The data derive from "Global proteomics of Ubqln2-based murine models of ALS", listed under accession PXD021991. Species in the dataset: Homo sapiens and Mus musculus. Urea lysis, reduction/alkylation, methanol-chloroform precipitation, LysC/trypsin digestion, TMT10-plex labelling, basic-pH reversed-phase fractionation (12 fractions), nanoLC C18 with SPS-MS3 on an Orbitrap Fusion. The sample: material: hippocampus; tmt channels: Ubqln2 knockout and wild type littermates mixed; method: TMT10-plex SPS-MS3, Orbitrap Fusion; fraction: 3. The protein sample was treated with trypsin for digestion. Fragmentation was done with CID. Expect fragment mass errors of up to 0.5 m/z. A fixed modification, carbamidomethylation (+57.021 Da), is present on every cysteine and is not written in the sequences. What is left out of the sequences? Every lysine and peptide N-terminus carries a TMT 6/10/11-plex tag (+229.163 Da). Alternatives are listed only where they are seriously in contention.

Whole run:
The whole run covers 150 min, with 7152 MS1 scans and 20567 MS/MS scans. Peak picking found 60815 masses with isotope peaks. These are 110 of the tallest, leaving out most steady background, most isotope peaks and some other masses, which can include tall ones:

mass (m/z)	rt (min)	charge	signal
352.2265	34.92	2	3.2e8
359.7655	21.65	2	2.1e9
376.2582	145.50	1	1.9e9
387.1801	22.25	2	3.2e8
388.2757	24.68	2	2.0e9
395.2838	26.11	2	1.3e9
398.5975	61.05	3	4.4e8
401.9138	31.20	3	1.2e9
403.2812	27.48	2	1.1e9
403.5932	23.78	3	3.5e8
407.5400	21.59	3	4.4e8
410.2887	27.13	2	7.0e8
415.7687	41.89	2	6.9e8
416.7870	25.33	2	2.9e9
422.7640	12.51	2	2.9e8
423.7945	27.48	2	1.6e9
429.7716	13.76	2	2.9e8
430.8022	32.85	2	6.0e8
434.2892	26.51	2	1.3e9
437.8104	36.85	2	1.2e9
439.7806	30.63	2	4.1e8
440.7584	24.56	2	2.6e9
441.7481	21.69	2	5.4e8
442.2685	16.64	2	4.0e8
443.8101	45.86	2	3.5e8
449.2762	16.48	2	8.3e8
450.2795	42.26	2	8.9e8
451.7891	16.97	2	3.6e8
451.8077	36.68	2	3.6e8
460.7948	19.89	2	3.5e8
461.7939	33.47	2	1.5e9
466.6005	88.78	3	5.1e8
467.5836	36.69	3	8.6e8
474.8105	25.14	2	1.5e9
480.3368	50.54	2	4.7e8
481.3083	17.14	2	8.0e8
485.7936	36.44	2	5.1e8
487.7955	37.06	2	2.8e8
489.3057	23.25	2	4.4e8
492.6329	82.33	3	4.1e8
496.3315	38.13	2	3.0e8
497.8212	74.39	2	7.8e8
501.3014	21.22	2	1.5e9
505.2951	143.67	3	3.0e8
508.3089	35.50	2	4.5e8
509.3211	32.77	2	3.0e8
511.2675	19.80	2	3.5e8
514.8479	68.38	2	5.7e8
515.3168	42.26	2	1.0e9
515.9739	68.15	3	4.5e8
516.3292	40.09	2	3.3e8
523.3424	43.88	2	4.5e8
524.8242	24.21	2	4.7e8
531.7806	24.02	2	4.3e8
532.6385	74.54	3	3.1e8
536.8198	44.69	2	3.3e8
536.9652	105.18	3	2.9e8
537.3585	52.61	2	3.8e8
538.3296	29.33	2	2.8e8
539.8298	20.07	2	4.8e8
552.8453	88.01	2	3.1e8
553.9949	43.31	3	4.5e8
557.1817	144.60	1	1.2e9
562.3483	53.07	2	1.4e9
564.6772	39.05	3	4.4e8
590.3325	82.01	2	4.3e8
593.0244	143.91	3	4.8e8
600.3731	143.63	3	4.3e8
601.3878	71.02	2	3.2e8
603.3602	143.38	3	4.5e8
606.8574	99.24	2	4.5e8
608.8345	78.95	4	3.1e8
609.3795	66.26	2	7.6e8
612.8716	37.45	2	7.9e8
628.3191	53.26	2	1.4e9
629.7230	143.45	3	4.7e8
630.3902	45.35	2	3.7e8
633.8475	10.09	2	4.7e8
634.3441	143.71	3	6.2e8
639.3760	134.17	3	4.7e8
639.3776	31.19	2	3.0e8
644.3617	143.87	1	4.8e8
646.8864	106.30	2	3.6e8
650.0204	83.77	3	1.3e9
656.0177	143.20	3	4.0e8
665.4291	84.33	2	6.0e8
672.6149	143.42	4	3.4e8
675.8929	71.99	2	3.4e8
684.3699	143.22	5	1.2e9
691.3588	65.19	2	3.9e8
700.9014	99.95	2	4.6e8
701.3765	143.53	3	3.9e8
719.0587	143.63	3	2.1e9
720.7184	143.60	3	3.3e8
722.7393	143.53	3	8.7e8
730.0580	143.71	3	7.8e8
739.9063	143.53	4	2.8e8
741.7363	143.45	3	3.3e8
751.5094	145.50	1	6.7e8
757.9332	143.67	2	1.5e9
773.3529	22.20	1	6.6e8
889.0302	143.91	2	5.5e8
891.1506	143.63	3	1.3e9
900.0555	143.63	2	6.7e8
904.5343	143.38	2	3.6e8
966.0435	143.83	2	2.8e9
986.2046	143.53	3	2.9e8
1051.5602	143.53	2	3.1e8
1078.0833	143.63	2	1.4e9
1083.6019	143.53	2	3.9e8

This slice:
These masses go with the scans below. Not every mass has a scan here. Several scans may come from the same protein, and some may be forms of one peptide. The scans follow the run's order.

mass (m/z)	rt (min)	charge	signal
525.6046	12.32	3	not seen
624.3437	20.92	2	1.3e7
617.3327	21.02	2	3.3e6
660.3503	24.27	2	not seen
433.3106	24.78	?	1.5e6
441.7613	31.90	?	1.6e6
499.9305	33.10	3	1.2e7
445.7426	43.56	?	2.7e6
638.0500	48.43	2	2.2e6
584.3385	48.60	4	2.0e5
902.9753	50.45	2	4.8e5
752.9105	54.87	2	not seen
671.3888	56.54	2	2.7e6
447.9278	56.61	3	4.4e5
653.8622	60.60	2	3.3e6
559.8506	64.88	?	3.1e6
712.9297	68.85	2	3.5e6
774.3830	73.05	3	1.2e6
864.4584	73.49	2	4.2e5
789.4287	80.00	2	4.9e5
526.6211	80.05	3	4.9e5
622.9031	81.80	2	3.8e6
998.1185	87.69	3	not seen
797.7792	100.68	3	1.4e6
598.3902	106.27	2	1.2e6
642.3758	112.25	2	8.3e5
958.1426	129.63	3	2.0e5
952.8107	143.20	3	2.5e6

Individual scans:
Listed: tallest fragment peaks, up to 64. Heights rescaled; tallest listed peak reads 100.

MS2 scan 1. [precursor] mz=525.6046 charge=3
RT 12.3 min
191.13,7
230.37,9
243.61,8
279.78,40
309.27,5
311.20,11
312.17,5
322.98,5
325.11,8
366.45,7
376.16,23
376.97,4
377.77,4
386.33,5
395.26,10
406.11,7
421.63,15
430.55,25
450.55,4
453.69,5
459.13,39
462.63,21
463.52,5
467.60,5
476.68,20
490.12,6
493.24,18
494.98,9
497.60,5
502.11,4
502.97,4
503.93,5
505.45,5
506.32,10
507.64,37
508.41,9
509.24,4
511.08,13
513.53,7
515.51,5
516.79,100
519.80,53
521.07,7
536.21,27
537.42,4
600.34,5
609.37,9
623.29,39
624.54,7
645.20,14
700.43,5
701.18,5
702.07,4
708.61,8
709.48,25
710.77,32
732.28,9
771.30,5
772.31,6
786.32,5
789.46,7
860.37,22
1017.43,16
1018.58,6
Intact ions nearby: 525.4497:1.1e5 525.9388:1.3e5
Matches:
  RGDSGSYSCK | firm
From: Fc receptor-like S, scavenger receptor (Fcrl2, Q91YK7)
Fragment matches:
279.78	b3^2+
376.16	y1
376.97	y1 isotope
395.26	b6^2+
476.68	b7^2+
511.08	b8-H2O^2+
519.80	precursor-H2O^3+
536.21	y2
600.34	b9^2+
623.29	y3
645.20	b4
771.30	b6-H2O
772.31	b6-NH3
786.32	y4
789.46	b6
1017.43	y7
1018.58	y7 isotope

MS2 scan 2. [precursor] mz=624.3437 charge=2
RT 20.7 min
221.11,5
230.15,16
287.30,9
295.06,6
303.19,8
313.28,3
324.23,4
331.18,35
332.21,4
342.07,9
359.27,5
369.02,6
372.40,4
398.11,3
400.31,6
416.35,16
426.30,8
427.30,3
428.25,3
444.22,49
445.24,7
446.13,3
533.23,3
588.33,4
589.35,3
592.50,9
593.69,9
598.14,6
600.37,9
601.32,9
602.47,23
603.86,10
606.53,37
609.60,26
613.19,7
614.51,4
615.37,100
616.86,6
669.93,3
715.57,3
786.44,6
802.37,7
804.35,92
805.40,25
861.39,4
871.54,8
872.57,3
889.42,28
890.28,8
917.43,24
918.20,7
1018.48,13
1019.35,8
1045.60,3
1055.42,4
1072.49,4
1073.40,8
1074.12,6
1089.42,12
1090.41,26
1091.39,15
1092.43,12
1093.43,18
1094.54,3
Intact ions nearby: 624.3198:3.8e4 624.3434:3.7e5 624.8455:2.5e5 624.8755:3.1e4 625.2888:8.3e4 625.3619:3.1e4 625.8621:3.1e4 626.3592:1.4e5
Matches:
  TLPSSSSPSR | firm
From: AN1-type zinc finger protein 2B (Zfand2b, Q91X58)
Fragment matches:
303.19	a1
331.18	b1
342.07	y3-NH3
359.27	y3
416.35	a2
426.30	b2-H2O
427.30	b2-H2O isotope
428.25	y4-H2O
444.22	b2
445.24	b2 isotope
533.23	y5
600.37	a4
615.37	precursor-H2O^2+
802.37	b6
804.35	y8
805.40	y8 isotope
871.54	b7-H2O
872.57	b7-H2O isotope
889.42	b7
890.28	b7 isotope
917.43	y9
1045.60	a9
1073.40	b9

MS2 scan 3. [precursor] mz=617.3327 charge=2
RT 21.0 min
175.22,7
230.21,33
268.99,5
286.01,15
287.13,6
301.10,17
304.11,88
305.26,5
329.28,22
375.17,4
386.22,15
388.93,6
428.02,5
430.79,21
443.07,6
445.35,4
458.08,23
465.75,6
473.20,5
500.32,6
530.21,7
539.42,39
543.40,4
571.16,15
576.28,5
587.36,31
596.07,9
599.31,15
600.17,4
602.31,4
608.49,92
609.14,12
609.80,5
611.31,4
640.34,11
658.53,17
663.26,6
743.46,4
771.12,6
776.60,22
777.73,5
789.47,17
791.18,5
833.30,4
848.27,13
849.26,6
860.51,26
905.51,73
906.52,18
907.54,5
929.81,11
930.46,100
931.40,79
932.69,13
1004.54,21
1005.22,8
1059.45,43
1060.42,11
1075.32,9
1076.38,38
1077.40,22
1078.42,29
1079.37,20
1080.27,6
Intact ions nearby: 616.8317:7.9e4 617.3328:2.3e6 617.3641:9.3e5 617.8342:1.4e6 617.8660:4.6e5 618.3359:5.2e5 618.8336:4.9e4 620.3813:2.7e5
Matches:
  VGGGASMAAQR | firm
From: Semaphorin-4A (Sema4a, Q62178)
Fragment matches:
175.22	y1
329.28	b1
386.22	b2
445.35	y4
500.32	b4
543.40	a5
576.28	y5
608.49	precursor-H2O^2+
640.34	b6-H2O
658.53	b6
663.26	y6
789.47	b7
860.51	b8
905.51	y10
906.52	y10 isotope

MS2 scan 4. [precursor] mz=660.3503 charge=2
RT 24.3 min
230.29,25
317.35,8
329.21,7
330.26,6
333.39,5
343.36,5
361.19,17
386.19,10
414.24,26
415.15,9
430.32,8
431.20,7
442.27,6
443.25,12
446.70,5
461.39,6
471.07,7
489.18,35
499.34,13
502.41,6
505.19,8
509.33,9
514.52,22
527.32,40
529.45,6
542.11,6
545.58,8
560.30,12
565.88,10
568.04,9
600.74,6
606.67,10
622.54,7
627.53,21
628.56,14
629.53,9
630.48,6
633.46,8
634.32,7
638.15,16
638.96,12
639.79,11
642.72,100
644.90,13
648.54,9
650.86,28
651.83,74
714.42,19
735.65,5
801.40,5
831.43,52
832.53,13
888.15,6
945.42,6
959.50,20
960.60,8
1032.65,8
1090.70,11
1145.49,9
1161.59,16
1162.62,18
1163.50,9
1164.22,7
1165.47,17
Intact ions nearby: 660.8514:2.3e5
Matches:
  MQPQSSGSLR | firm
From: Bridge-like lipid transfer protein family member 1 (Bltp1, A2AAE1)
Fragment matches:
361.19	b1
414.24	y4-H2O
415.15	y4-H2O isotope
461.39	a2
489.18	b2
651.83	precursor-H2O^2+
714.42	b4
801.40	b5
831.43	y8
832.53	y8 isotope
945.42	b7
959.50	y9
960.60	y9 isotope
1145.49	b9

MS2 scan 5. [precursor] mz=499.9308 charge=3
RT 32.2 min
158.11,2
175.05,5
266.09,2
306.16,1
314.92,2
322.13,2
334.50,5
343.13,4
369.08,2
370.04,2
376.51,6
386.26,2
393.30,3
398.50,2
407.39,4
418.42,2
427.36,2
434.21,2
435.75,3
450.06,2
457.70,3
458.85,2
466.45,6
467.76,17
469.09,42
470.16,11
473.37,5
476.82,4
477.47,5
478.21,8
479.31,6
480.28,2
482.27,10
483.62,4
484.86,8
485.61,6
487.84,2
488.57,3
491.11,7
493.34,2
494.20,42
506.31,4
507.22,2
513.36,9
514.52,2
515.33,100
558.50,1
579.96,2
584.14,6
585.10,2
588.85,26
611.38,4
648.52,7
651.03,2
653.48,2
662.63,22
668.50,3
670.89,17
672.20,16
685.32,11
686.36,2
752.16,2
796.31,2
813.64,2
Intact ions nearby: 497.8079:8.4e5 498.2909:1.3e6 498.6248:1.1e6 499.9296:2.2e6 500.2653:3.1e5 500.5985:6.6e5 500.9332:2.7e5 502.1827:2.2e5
Matches:
  RQNGQTDFFR | firm
From: Tenascin-R (Tnr, Q8BYI9)
Fragment matches:
175.05	y1
322.13	y2
435.75	y7^2+
457.70	b6^2+
469.09	y3
470.16	y3 isotope
494.20	precursor-H2O^3+
515.33	b7^2+
584.14	y4
585.10	y4 isotope
588.85	b8^2+
611.38	b3-NH3
662.63	b9^2+
685.32	b4 or y5

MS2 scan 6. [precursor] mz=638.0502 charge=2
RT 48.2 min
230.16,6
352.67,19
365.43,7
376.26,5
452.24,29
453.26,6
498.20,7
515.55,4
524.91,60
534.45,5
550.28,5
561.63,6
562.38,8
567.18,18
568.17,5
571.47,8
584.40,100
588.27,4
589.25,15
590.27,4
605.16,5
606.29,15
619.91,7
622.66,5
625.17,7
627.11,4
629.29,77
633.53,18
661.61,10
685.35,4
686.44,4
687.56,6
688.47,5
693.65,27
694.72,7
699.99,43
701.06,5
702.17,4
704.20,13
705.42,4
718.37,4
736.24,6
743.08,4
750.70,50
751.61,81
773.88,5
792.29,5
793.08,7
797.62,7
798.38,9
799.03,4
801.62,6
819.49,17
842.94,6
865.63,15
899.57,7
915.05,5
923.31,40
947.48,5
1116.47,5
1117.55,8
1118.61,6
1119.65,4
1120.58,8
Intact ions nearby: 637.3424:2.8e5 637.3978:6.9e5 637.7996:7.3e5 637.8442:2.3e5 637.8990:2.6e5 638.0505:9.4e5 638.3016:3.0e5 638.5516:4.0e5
Matches: none found

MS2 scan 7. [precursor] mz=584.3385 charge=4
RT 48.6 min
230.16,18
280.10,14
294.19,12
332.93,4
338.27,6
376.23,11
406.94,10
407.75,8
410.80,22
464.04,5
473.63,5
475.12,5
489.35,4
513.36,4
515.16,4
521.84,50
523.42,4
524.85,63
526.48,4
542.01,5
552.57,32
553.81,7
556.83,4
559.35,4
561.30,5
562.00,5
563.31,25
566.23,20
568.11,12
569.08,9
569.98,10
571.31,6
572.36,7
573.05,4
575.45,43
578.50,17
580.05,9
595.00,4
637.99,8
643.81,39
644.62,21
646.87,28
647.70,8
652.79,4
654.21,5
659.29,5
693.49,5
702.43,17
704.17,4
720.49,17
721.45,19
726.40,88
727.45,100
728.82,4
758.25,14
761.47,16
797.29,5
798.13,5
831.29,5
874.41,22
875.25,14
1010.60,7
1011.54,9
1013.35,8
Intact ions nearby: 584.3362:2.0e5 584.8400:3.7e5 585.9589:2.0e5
Matches:
  KPENDEDVESKK | firm
From: Zinc transporter ZIP6 (Slc39a6, Q8C145)
Fragment matches:
294.19	b1^2+
376.23	y1
410.80	y3^2+
521.84	b5^2+
524.85	y5^2+
559.35	a1
580.05	precursor-H2O^4+
643.81	b7^2+
646.87	y7^2+
693.49	b8^2+
758.25	b9^2+
761.47	y9^2+
874.41	y11^2+

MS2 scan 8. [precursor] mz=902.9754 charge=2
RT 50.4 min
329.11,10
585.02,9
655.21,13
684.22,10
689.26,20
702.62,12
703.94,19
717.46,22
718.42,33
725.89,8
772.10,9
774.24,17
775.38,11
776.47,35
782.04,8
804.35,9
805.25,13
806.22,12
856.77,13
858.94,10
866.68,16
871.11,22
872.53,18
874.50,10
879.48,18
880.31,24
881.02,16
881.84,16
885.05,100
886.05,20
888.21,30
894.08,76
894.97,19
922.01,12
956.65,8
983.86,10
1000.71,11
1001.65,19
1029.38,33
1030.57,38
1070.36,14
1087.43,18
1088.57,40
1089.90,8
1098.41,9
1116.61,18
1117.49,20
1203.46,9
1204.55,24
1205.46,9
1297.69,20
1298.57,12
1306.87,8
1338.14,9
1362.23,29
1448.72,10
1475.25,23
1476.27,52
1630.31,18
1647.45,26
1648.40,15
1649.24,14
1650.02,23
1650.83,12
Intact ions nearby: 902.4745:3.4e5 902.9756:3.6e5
Matches:
  VNGTSSPQSPLSTSGR via the M+1 peak | good
  VN(deam)GTSSPQSPLSTSGR | speculative
Deamidation and a 13C precursor both add about 1 Da.
From: Apoptosis-stimulating of p53 protein 1 (Ppp1r13b, Q62415)
Fragment matches, taking the likeliest candidate:
329.11	b1
717.46	y7
804.35	y8
872.53	b7
1000.71	b8
1029.38	y10
1087.43	b9
1116.61	y11
1203.46	y12
1297.69	b11
1298.57	b11 isotope

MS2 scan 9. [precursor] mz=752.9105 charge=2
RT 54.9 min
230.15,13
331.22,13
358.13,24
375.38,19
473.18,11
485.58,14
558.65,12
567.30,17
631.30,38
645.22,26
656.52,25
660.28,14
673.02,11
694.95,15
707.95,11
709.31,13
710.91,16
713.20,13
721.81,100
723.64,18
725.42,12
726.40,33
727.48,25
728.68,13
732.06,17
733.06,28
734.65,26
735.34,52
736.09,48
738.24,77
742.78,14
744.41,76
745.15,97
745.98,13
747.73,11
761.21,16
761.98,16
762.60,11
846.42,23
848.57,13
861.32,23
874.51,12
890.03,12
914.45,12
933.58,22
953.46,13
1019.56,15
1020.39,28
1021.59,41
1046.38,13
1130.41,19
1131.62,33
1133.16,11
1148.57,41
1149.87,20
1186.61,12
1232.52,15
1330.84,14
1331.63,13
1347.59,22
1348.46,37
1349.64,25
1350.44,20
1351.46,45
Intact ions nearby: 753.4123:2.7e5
Matches:
  QQSGMLGNSVVR | good
From: Dedicator of cytokinesis protein 9 (Dock9, Q8BIK4)
Fragment matches:
358.13	b1
631.30	y6
744.41	y7
761.21	b5
874.51	b6
914.45	b7-NH3 or y9-H2O
1019.56	y10
1330.84	b11

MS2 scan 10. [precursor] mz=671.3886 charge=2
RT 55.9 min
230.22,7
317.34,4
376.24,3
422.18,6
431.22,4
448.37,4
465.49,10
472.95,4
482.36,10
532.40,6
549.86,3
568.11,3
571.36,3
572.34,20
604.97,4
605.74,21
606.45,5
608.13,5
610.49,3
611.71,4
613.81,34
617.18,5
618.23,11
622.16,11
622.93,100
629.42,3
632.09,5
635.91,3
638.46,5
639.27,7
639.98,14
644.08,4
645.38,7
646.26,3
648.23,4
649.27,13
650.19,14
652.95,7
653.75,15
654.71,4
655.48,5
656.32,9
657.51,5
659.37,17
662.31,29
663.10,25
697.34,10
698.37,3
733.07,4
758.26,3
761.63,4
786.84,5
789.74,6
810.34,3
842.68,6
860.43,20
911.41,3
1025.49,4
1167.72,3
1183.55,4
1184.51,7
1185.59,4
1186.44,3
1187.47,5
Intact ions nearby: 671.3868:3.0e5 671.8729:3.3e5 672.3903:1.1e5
Matches:
  SNTIGSAPPLR | firm
From: Voltage-dependent R-type calcium channel subunit alpha-1E (Cacna1e, Q61290)
Fragment matches:
431.22	b2
482.36	y4
532.40	b3
645.38	b4
646.26	b4 isotope
662.31	precursor-H2O^2+
697.34	y7
698.37	y7 isotope
860.43	b7
911.41	y9
1025.49	y10
1167.72	b10

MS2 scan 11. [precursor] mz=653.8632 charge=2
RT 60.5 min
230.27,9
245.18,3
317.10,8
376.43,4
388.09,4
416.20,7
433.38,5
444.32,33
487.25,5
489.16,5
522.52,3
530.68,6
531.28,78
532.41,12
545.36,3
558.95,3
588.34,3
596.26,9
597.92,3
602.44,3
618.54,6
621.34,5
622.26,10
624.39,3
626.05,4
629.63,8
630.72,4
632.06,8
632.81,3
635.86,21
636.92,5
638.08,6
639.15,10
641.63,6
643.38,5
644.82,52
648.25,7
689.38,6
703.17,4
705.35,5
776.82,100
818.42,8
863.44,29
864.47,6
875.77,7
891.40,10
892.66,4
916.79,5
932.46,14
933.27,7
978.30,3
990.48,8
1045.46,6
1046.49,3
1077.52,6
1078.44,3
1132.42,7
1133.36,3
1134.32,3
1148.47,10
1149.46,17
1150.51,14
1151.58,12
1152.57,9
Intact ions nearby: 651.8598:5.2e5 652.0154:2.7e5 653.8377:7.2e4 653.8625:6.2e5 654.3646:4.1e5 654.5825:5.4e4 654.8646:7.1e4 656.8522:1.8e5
Matches:
  SVDSSLGGLSR | firm
From: Integrin beta-1-binding protein 1 (Itgb1bp1, O35671)
Fragment matches:
317.10	b1
416.20	b2
489.16	y5
531.28	b3
532.41	b3 isotope
602.44	y6
644.82	precursor-H2O^2+
689.38	y7
705.35	b5
818.42	b6
891.40	y9
932.46	b8
933.27	b8 isotope
990.48	y10
1045.46	b9
1046.49	b9 isotope

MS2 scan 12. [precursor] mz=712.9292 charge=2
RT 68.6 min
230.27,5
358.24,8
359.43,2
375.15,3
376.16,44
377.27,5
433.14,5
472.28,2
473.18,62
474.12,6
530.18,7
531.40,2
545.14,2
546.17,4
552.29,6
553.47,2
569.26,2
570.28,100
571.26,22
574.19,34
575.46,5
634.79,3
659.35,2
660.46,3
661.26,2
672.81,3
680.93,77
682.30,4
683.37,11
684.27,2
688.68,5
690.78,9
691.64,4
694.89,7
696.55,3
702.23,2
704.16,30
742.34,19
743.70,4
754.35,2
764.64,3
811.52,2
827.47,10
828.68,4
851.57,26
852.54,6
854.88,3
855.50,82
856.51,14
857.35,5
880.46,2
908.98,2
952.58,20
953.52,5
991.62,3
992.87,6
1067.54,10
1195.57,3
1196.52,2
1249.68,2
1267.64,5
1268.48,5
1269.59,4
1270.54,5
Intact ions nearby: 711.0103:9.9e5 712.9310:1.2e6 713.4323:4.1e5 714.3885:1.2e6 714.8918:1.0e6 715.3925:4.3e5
Matches:
  QDTPALPPK | firm
From: Epidermal growth factor receptor substrate 15-like 1 (Eps15l1, Q60902)
Fragment matches:
358.24	b1 or y1-H2O
376.16	y1
377.27	y1 isotope
473.18	b2 or y2
546.17	a3
552.29	y3-H2O
553.47	y3-H2O isotope
570.28	y3
571.26	y3 isotope
574.19	b3
683.37	y4
684.27	y4 isotope
704.16	precursor-H2O^2+
742.34	b5
827.47	a6
851.57	y6
852.54	y6 isotope
855.50	b6
856.51	b6 isotope
952.58	y7
953.52	y7 isotope
1067.54	y8

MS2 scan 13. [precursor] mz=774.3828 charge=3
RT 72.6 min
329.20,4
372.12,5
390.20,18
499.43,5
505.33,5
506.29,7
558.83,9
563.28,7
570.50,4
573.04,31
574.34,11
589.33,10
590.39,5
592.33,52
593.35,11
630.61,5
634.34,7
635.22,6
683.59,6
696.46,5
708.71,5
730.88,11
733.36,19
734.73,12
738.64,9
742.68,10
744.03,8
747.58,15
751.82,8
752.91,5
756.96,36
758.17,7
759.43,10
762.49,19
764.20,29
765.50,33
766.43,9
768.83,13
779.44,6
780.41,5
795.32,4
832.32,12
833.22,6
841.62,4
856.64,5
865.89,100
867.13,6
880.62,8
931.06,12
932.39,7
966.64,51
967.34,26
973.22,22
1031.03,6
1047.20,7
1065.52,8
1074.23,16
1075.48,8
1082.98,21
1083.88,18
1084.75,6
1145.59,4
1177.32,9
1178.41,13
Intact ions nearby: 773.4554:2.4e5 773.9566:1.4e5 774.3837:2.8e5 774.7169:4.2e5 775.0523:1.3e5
Matches:
  FGEAVVVGRPGSGDGDSDQSR | firm
From: Voltage-dependent R-type calcium channel subunit alpha-1E (Cacna1e, Q61290)
Fragment matches:
372.12	y3-H2O
390.20	y3
505.33	y4
563.28	b3
573.04	b9^2+
589.33	y12^2+
592.33	y5
593.35	y5 isotope
634.34	b4
733.36	b5
764.20	y7
779.44	b14^2+
832.32	b6
833.22	b6 isotope
865.89	b16^2+
966.64	b18^2+
973.22	y20^2+
1074.23	b20^2+
1177.32	y12

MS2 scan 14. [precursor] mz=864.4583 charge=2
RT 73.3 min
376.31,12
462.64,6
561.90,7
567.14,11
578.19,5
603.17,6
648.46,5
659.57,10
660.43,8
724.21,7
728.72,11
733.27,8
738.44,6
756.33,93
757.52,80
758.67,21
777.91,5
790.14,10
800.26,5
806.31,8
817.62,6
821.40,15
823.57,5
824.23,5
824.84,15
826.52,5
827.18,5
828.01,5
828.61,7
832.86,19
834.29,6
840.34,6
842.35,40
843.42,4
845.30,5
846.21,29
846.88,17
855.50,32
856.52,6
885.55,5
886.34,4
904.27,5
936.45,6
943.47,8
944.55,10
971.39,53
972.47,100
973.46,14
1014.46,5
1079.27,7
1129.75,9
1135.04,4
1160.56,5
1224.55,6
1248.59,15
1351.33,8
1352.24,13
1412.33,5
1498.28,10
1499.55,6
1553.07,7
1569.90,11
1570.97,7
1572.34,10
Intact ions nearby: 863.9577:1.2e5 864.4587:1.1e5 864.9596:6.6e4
Matches:
  SYSFQEPPGEK via the M+1 peak | firm
From: Rho guanine nucleotide exchange factor 28 (Arhgef28, P97433)
Fragment matches:
376.31	y1
567.14	b3
659.57	y4
738.44	y5-H2O
756.33	y5
824.23	b5-H2O
842.35	b5
843.42	b5 isotope
885.55	y6
943.47	a6
971.39	b6
1160.56	y8
1351.33	b10

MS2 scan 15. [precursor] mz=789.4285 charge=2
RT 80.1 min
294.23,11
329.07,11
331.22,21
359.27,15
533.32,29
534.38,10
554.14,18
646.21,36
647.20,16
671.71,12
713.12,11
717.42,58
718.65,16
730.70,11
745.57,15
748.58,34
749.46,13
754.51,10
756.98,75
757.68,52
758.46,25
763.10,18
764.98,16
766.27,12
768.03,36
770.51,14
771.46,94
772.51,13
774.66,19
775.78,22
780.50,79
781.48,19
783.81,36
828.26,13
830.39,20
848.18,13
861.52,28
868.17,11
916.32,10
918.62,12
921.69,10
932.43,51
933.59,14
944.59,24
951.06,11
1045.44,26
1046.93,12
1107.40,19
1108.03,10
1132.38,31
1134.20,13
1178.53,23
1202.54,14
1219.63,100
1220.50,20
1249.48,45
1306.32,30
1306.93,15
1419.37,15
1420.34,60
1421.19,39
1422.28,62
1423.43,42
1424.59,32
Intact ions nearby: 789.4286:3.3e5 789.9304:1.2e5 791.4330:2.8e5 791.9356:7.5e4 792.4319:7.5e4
Matches:
  ESSLALNYAAGPR | firm
From: Nuclear receptor corepressor 2 (Ncor2, Q9WU42)
Fragment matches:
329.07	y3
331.22	a1
359.27	b1
533.32	b3
534.38	b3 isotope
646.21	b4
647.20	b4 isotope
717.42	b5
748.58	y7
749.46	y7 isotope
780.50	precursor-H2O^2+
830.39	b6
861.52	y8
932.43	y9
933.59	y9 isotope
944.59	b7
1045.44	y10
1107.40	b8
1132.38	y11
1178.53	b9
1202.54	y12-NH3
1219.63	y12
1220.50	y12 isotope
1249.48	b10

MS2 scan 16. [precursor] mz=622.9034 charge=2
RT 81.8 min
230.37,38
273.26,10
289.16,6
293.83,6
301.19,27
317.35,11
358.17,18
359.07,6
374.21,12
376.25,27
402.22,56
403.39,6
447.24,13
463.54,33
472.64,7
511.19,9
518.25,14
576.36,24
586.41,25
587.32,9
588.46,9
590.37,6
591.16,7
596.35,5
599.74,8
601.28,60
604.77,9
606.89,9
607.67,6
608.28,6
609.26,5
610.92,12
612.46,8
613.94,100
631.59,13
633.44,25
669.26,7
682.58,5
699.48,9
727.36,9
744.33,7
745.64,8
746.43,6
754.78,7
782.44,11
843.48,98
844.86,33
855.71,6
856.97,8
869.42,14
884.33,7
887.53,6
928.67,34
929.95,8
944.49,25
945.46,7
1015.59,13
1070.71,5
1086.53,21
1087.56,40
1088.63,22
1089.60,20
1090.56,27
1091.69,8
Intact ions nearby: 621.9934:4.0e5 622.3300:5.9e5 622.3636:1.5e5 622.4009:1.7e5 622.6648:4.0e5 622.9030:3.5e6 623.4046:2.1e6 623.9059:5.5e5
Matches:
  ATPLGISK | firm
From: Intraflagellar transport protein 122 homolog (Ift122, Q6NWV3)
Fragment matches:
273.26	a1
301.19	b1
317.35	y4^2+
358.17	y1-H2O
359.07	y1-H2O isotope
374.21	a2
376.25	y1
402.22	b2
403.39	b2 isotope
576.36	y3
612.46	b4
613.94	precursor-H2O^2+
633.44	y4
669.26	b5
782.44	b6
843.48	y6
869.42	b7
944.49	y7
945.46	y7 isotope

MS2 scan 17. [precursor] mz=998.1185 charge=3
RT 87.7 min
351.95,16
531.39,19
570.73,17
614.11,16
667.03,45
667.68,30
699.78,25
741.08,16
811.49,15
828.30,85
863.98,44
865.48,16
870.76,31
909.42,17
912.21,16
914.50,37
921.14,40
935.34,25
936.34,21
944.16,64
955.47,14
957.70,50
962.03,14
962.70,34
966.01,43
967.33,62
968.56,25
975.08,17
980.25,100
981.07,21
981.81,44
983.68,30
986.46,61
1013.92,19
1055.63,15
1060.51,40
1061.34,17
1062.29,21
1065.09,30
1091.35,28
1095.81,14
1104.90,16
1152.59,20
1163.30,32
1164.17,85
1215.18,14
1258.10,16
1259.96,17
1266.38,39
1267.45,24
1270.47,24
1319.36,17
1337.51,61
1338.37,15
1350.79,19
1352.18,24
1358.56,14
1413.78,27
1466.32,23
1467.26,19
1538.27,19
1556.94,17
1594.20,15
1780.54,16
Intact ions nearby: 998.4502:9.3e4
Matches:
  SCHGNCDPIQQEAGGGETVVTFEDR | firm
From: Voltage-dependent R-type calcium channel subunit alpha-1E (Cacna1e, Q61290)
Fragment matches:
614.11	b3
667.03	y5
699.78	b10^2+
828.30	b12^2+
863.98	b13^2+
865.48	y7
909.42	y17-H2O^2+
912.21	b15-NH3^2+ or b15-H2O^2+
921.14	b15^2+
967.33	y18^2+
1013.92	b17^2+
1060.51	b7
1061.34	b7 isotope
1104.90	b19-H2O^2+ or y20^2+
1152.59	y10 or y21-H2O^2+
1163.30	b20^2+
1266.38	y12
1267.45	y12 isotope
1270.47	b9
1337.51	y13
1352.18	b23^2+
1466.32	y14
1467.26	y14 isotope

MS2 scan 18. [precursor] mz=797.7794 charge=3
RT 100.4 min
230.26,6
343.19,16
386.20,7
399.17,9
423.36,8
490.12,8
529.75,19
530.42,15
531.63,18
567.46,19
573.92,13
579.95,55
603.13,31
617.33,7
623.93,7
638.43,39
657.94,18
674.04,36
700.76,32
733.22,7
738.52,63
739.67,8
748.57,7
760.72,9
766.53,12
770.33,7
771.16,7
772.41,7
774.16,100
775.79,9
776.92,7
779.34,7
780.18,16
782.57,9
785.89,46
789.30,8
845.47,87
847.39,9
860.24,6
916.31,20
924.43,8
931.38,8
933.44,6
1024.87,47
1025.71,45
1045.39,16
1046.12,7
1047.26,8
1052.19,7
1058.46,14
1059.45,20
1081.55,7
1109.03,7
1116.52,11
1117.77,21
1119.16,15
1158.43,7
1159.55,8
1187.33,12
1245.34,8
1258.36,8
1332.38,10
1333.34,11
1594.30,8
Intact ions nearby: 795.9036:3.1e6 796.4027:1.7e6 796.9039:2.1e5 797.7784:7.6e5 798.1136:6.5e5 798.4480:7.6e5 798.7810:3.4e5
Matches:
  LPKPPAAAAAEAPGAGAGMER | firm
From: Regulating synaptic membrane exocytosis protein 4 (Rims4, Q3UYK4)
Fragment matches:
343.19	b1
399.17	b3^2+
531.63	b6^2+
567.46	b7^2+
603.13	b8^2+
638.43	b9^2+
674.04	b10^2+
700.76	y16^2+
738.52	b11^2+
774.16	b12^2+
845.47	y9
916.31	y10
1024.87	y20^2+
1045.39	y11
1109.03	b20^2+
1116.52	y12
1187.33	y13
1258.36	y14

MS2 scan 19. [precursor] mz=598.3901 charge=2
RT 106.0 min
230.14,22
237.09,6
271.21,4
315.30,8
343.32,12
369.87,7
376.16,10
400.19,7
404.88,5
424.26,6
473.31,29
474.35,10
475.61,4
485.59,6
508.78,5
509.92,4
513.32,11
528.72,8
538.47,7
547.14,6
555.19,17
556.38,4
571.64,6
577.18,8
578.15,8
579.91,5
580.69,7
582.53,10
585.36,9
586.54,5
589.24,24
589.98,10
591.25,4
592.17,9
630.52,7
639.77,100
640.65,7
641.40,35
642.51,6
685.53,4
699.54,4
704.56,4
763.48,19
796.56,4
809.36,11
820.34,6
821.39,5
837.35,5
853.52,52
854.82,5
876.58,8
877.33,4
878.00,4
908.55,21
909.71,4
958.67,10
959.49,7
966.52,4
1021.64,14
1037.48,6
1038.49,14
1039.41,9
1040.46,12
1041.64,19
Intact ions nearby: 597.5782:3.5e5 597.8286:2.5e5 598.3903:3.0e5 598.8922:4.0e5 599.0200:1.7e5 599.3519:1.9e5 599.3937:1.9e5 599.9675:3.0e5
Matches:
  IGLQPAVLR | firm
From: Bridge-like lipid transfer protein family member 1 (Bltp1, A2AAE1)
Fragment matches:
230.14	y4^2+
271.21	y2-NH3
315.30	a1
343.32	b1
400.19	b2
513.32	b3
589.24	precursor-H2O^2+
641.40	b4
642.51	b4 isotope
796.56	y7
809.36	b6
853.52	y8
908.55	b7
909.71	b7 isotope
1021.64	b8

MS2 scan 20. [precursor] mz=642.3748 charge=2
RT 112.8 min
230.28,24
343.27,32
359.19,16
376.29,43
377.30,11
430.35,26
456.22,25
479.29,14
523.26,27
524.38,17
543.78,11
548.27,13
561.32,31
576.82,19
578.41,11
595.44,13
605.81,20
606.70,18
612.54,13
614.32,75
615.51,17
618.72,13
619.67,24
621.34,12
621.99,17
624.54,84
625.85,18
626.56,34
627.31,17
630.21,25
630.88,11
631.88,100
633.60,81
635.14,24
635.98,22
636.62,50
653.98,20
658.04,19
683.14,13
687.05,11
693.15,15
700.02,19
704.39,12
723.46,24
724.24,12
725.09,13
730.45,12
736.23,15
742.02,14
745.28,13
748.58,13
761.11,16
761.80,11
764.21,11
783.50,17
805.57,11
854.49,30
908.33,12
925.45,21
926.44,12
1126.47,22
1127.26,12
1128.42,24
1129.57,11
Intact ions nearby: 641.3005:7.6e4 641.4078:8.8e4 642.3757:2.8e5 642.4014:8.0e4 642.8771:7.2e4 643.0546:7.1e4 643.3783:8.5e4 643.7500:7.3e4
Matches:
  EAMSLFK | good
From: Rho guanine nucleotide exchange factor 28 (Arhgef28, P97433)
Fragment matches:
359.19	b1
376.29	y1
377.30	y1 isotope
430.35	b2
523.26	y2
561.32	b3
633.60	precursor-H2O^2+
636.62	y3
723.46	y4
854.49	y5
908.33	b6
925.45	y6
926.44	y6 isotope

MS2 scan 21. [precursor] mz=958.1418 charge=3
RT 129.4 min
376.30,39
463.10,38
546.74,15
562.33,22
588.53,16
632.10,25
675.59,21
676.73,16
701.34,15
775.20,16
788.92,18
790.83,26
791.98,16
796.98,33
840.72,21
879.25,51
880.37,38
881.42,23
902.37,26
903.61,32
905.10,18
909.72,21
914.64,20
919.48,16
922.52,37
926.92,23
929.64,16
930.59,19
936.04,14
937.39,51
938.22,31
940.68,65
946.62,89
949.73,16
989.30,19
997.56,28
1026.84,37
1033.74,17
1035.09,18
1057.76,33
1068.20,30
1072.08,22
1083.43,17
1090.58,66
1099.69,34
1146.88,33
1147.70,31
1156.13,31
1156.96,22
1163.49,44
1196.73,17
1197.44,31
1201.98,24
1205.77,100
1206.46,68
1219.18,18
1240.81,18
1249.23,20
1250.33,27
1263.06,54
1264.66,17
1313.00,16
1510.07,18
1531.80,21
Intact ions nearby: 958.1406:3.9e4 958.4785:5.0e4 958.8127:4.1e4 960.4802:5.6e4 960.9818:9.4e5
Matches:
  QASSEM(ox)PGCTGGTTPDDFILVSK | firm
From: TBC1 domain family member 5 (Tbc1d5, Q80XQ2)
Fragment matches:
376.30	y1
463.10	y2
562.33	y3
632.10	y9^2+
675.59	y4
796.98	b14-H2O^2+
840.72	y14^2+
879.25	b6
997.56	y17^2+
1090.58	b19-H2O^2+
1099.69	b19^2+
1146.88	b20-H2O^2+
1156.13	b20^2+
1196.73	b21-H2O^2+
1205.77	b21^2+
1249.23	b22^2+ or y22-H2O^2+

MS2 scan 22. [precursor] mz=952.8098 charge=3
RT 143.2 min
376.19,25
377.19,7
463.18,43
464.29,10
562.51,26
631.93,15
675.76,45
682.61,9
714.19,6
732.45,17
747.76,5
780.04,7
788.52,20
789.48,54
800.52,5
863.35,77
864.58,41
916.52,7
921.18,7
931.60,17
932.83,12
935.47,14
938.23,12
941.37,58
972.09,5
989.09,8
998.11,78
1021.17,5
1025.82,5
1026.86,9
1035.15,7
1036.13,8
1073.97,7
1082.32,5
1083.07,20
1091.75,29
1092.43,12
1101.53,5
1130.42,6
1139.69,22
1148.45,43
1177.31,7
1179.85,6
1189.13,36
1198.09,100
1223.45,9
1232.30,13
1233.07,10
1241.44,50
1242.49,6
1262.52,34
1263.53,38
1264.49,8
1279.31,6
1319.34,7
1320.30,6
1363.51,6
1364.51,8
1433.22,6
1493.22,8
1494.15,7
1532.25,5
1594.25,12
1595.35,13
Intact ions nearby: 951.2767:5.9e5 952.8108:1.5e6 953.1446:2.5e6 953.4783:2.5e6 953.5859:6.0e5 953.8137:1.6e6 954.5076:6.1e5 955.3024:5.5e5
Relative to scan 21, this peptide measures about 16.00 Da lighter. Recurring here: scan 21's y1, y2, y3 and y9^2+. Moved by the same mass, divided by the ion's charge: that scan's b6 to 863.35, b19^2+ to 1091.75, b20^2+ to 1148.45.
Matches:
  QASSEMPGCTGGTTPDDFILVSK | firm
From: TBC1 domain family member 5 (Tbc1d5, Q80XQ2)
Fragment matches:
376.19	y1
377.19	y1 isotope
463.18	y2
464.29	y2 isotope
562.51	y3
631.93	y9^2+
682.61	y10^2+
714.19	b5-H2O
732.45	b5
788.52	y5
863.35	b6
935.47	y6
1025.82	b18-H2O^2+
1035.15	b18^2+
1091.75	b19^2+
1148.45	b20^2+
1177.31	b9
1232.30	b22-H2O^2+
1241.44	b22^2+
1262.52	y9
1363.51	y10

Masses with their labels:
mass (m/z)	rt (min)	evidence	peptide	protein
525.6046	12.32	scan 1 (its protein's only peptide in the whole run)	RGDSGSYSCK	Fcrl2 (rests on one peptide)
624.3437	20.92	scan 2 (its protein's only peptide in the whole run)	TLPSSSSPSR	Zfand2b (rests on one peptide)
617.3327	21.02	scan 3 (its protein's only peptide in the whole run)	VGGGASMAAQR	Sema4a (rests on one peptide)
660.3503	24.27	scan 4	MQPQSSGSLR	Bltp1
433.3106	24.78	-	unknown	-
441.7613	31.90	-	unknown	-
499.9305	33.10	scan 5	RQNGQTDFFR	Tnr
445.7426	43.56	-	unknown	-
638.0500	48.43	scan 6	unknown	-
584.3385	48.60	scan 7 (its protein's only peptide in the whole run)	KPENDEDVESKK	Slc39a6 (rests on one peptide)
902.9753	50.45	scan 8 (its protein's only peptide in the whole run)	VNGTSSPQSPLSTSGR via the M+1 peak	Ppp1r13b (rests on one peptide)
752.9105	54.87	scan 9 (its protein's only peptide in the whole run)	QQSGMLGNSVVR	Dock9 (rests on one peptide)
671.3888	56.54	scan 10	SNTIGSAPPLR	Cacna1e
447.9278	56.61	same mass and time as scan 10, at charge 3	SNTIGSAPPLR	Cacna1e
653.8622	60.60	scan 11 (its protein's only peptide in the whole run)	SVDSSLGGLSR	Itgb1bp1 (rests on one peptide)
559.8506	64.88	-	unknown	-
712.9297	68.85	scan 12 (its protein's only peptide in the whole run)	QDTPALPPK	Eps15l1 (rests on one peptide)
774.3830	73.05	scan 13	FGEAVVVGRPGSGDGDSDQSR	Cacna1e
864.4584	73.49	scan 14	SYSFQEPPGEK via the M+1 peak	Arhgef28
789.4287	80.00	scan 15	ESSLALNYAAGPR	Ncor2
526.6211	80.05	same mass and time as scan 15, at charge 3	ESSLALNYAAGPR	Ncor2
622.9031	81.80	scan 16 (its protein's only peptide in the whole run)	ATPLGISK	Ift122 (rests on one peptide)
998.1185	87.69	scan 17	SCHGNCDPIQQEAGGGETVVTFEDR	Cacna1e
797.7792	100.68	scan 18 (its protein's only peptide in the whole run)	LPKPPAAAAAEAPGAGAGMER	Rims4 (rests on one peptide)
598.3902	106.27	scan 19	IGLQPAVLR	Bltp1
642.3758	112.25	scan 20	EAMSLFK	Arhgef28
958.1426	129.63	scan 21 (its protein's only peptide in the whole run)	QASSEM(ox)PGCTGGTTPDDFILVSK	Tbc1d5 (rests on one peptide)
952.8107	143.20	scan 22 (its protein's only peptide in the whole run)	QASSEMPGCTGGTTPDDFILVSK	Tbc1d5 (rests on one peptide)

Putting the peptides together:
- Scans 4 and 19: 2 peptides of Bridge-like lipid transfer protein family member 1 (Bltp1, A2AAE1). These scans cover residues 1055-1063 and 1798-1807 of its 5005 residues.
- Scans 10, 13 and 17: 3 peptides of Voltage-dependent R-type calcium channel subunit alpha-1E (Cacna1e, Q61290). These scans cover residues 4-24, 888-912 and 2223-2233 of its 2272 residues.
- Scans 14 and 20: 2 peptides of Rho guanine nucleotide exchange factor 28 (Arhgef28, P97433). These scans cover residues 585-595 and 957-963 of its 1700 residues.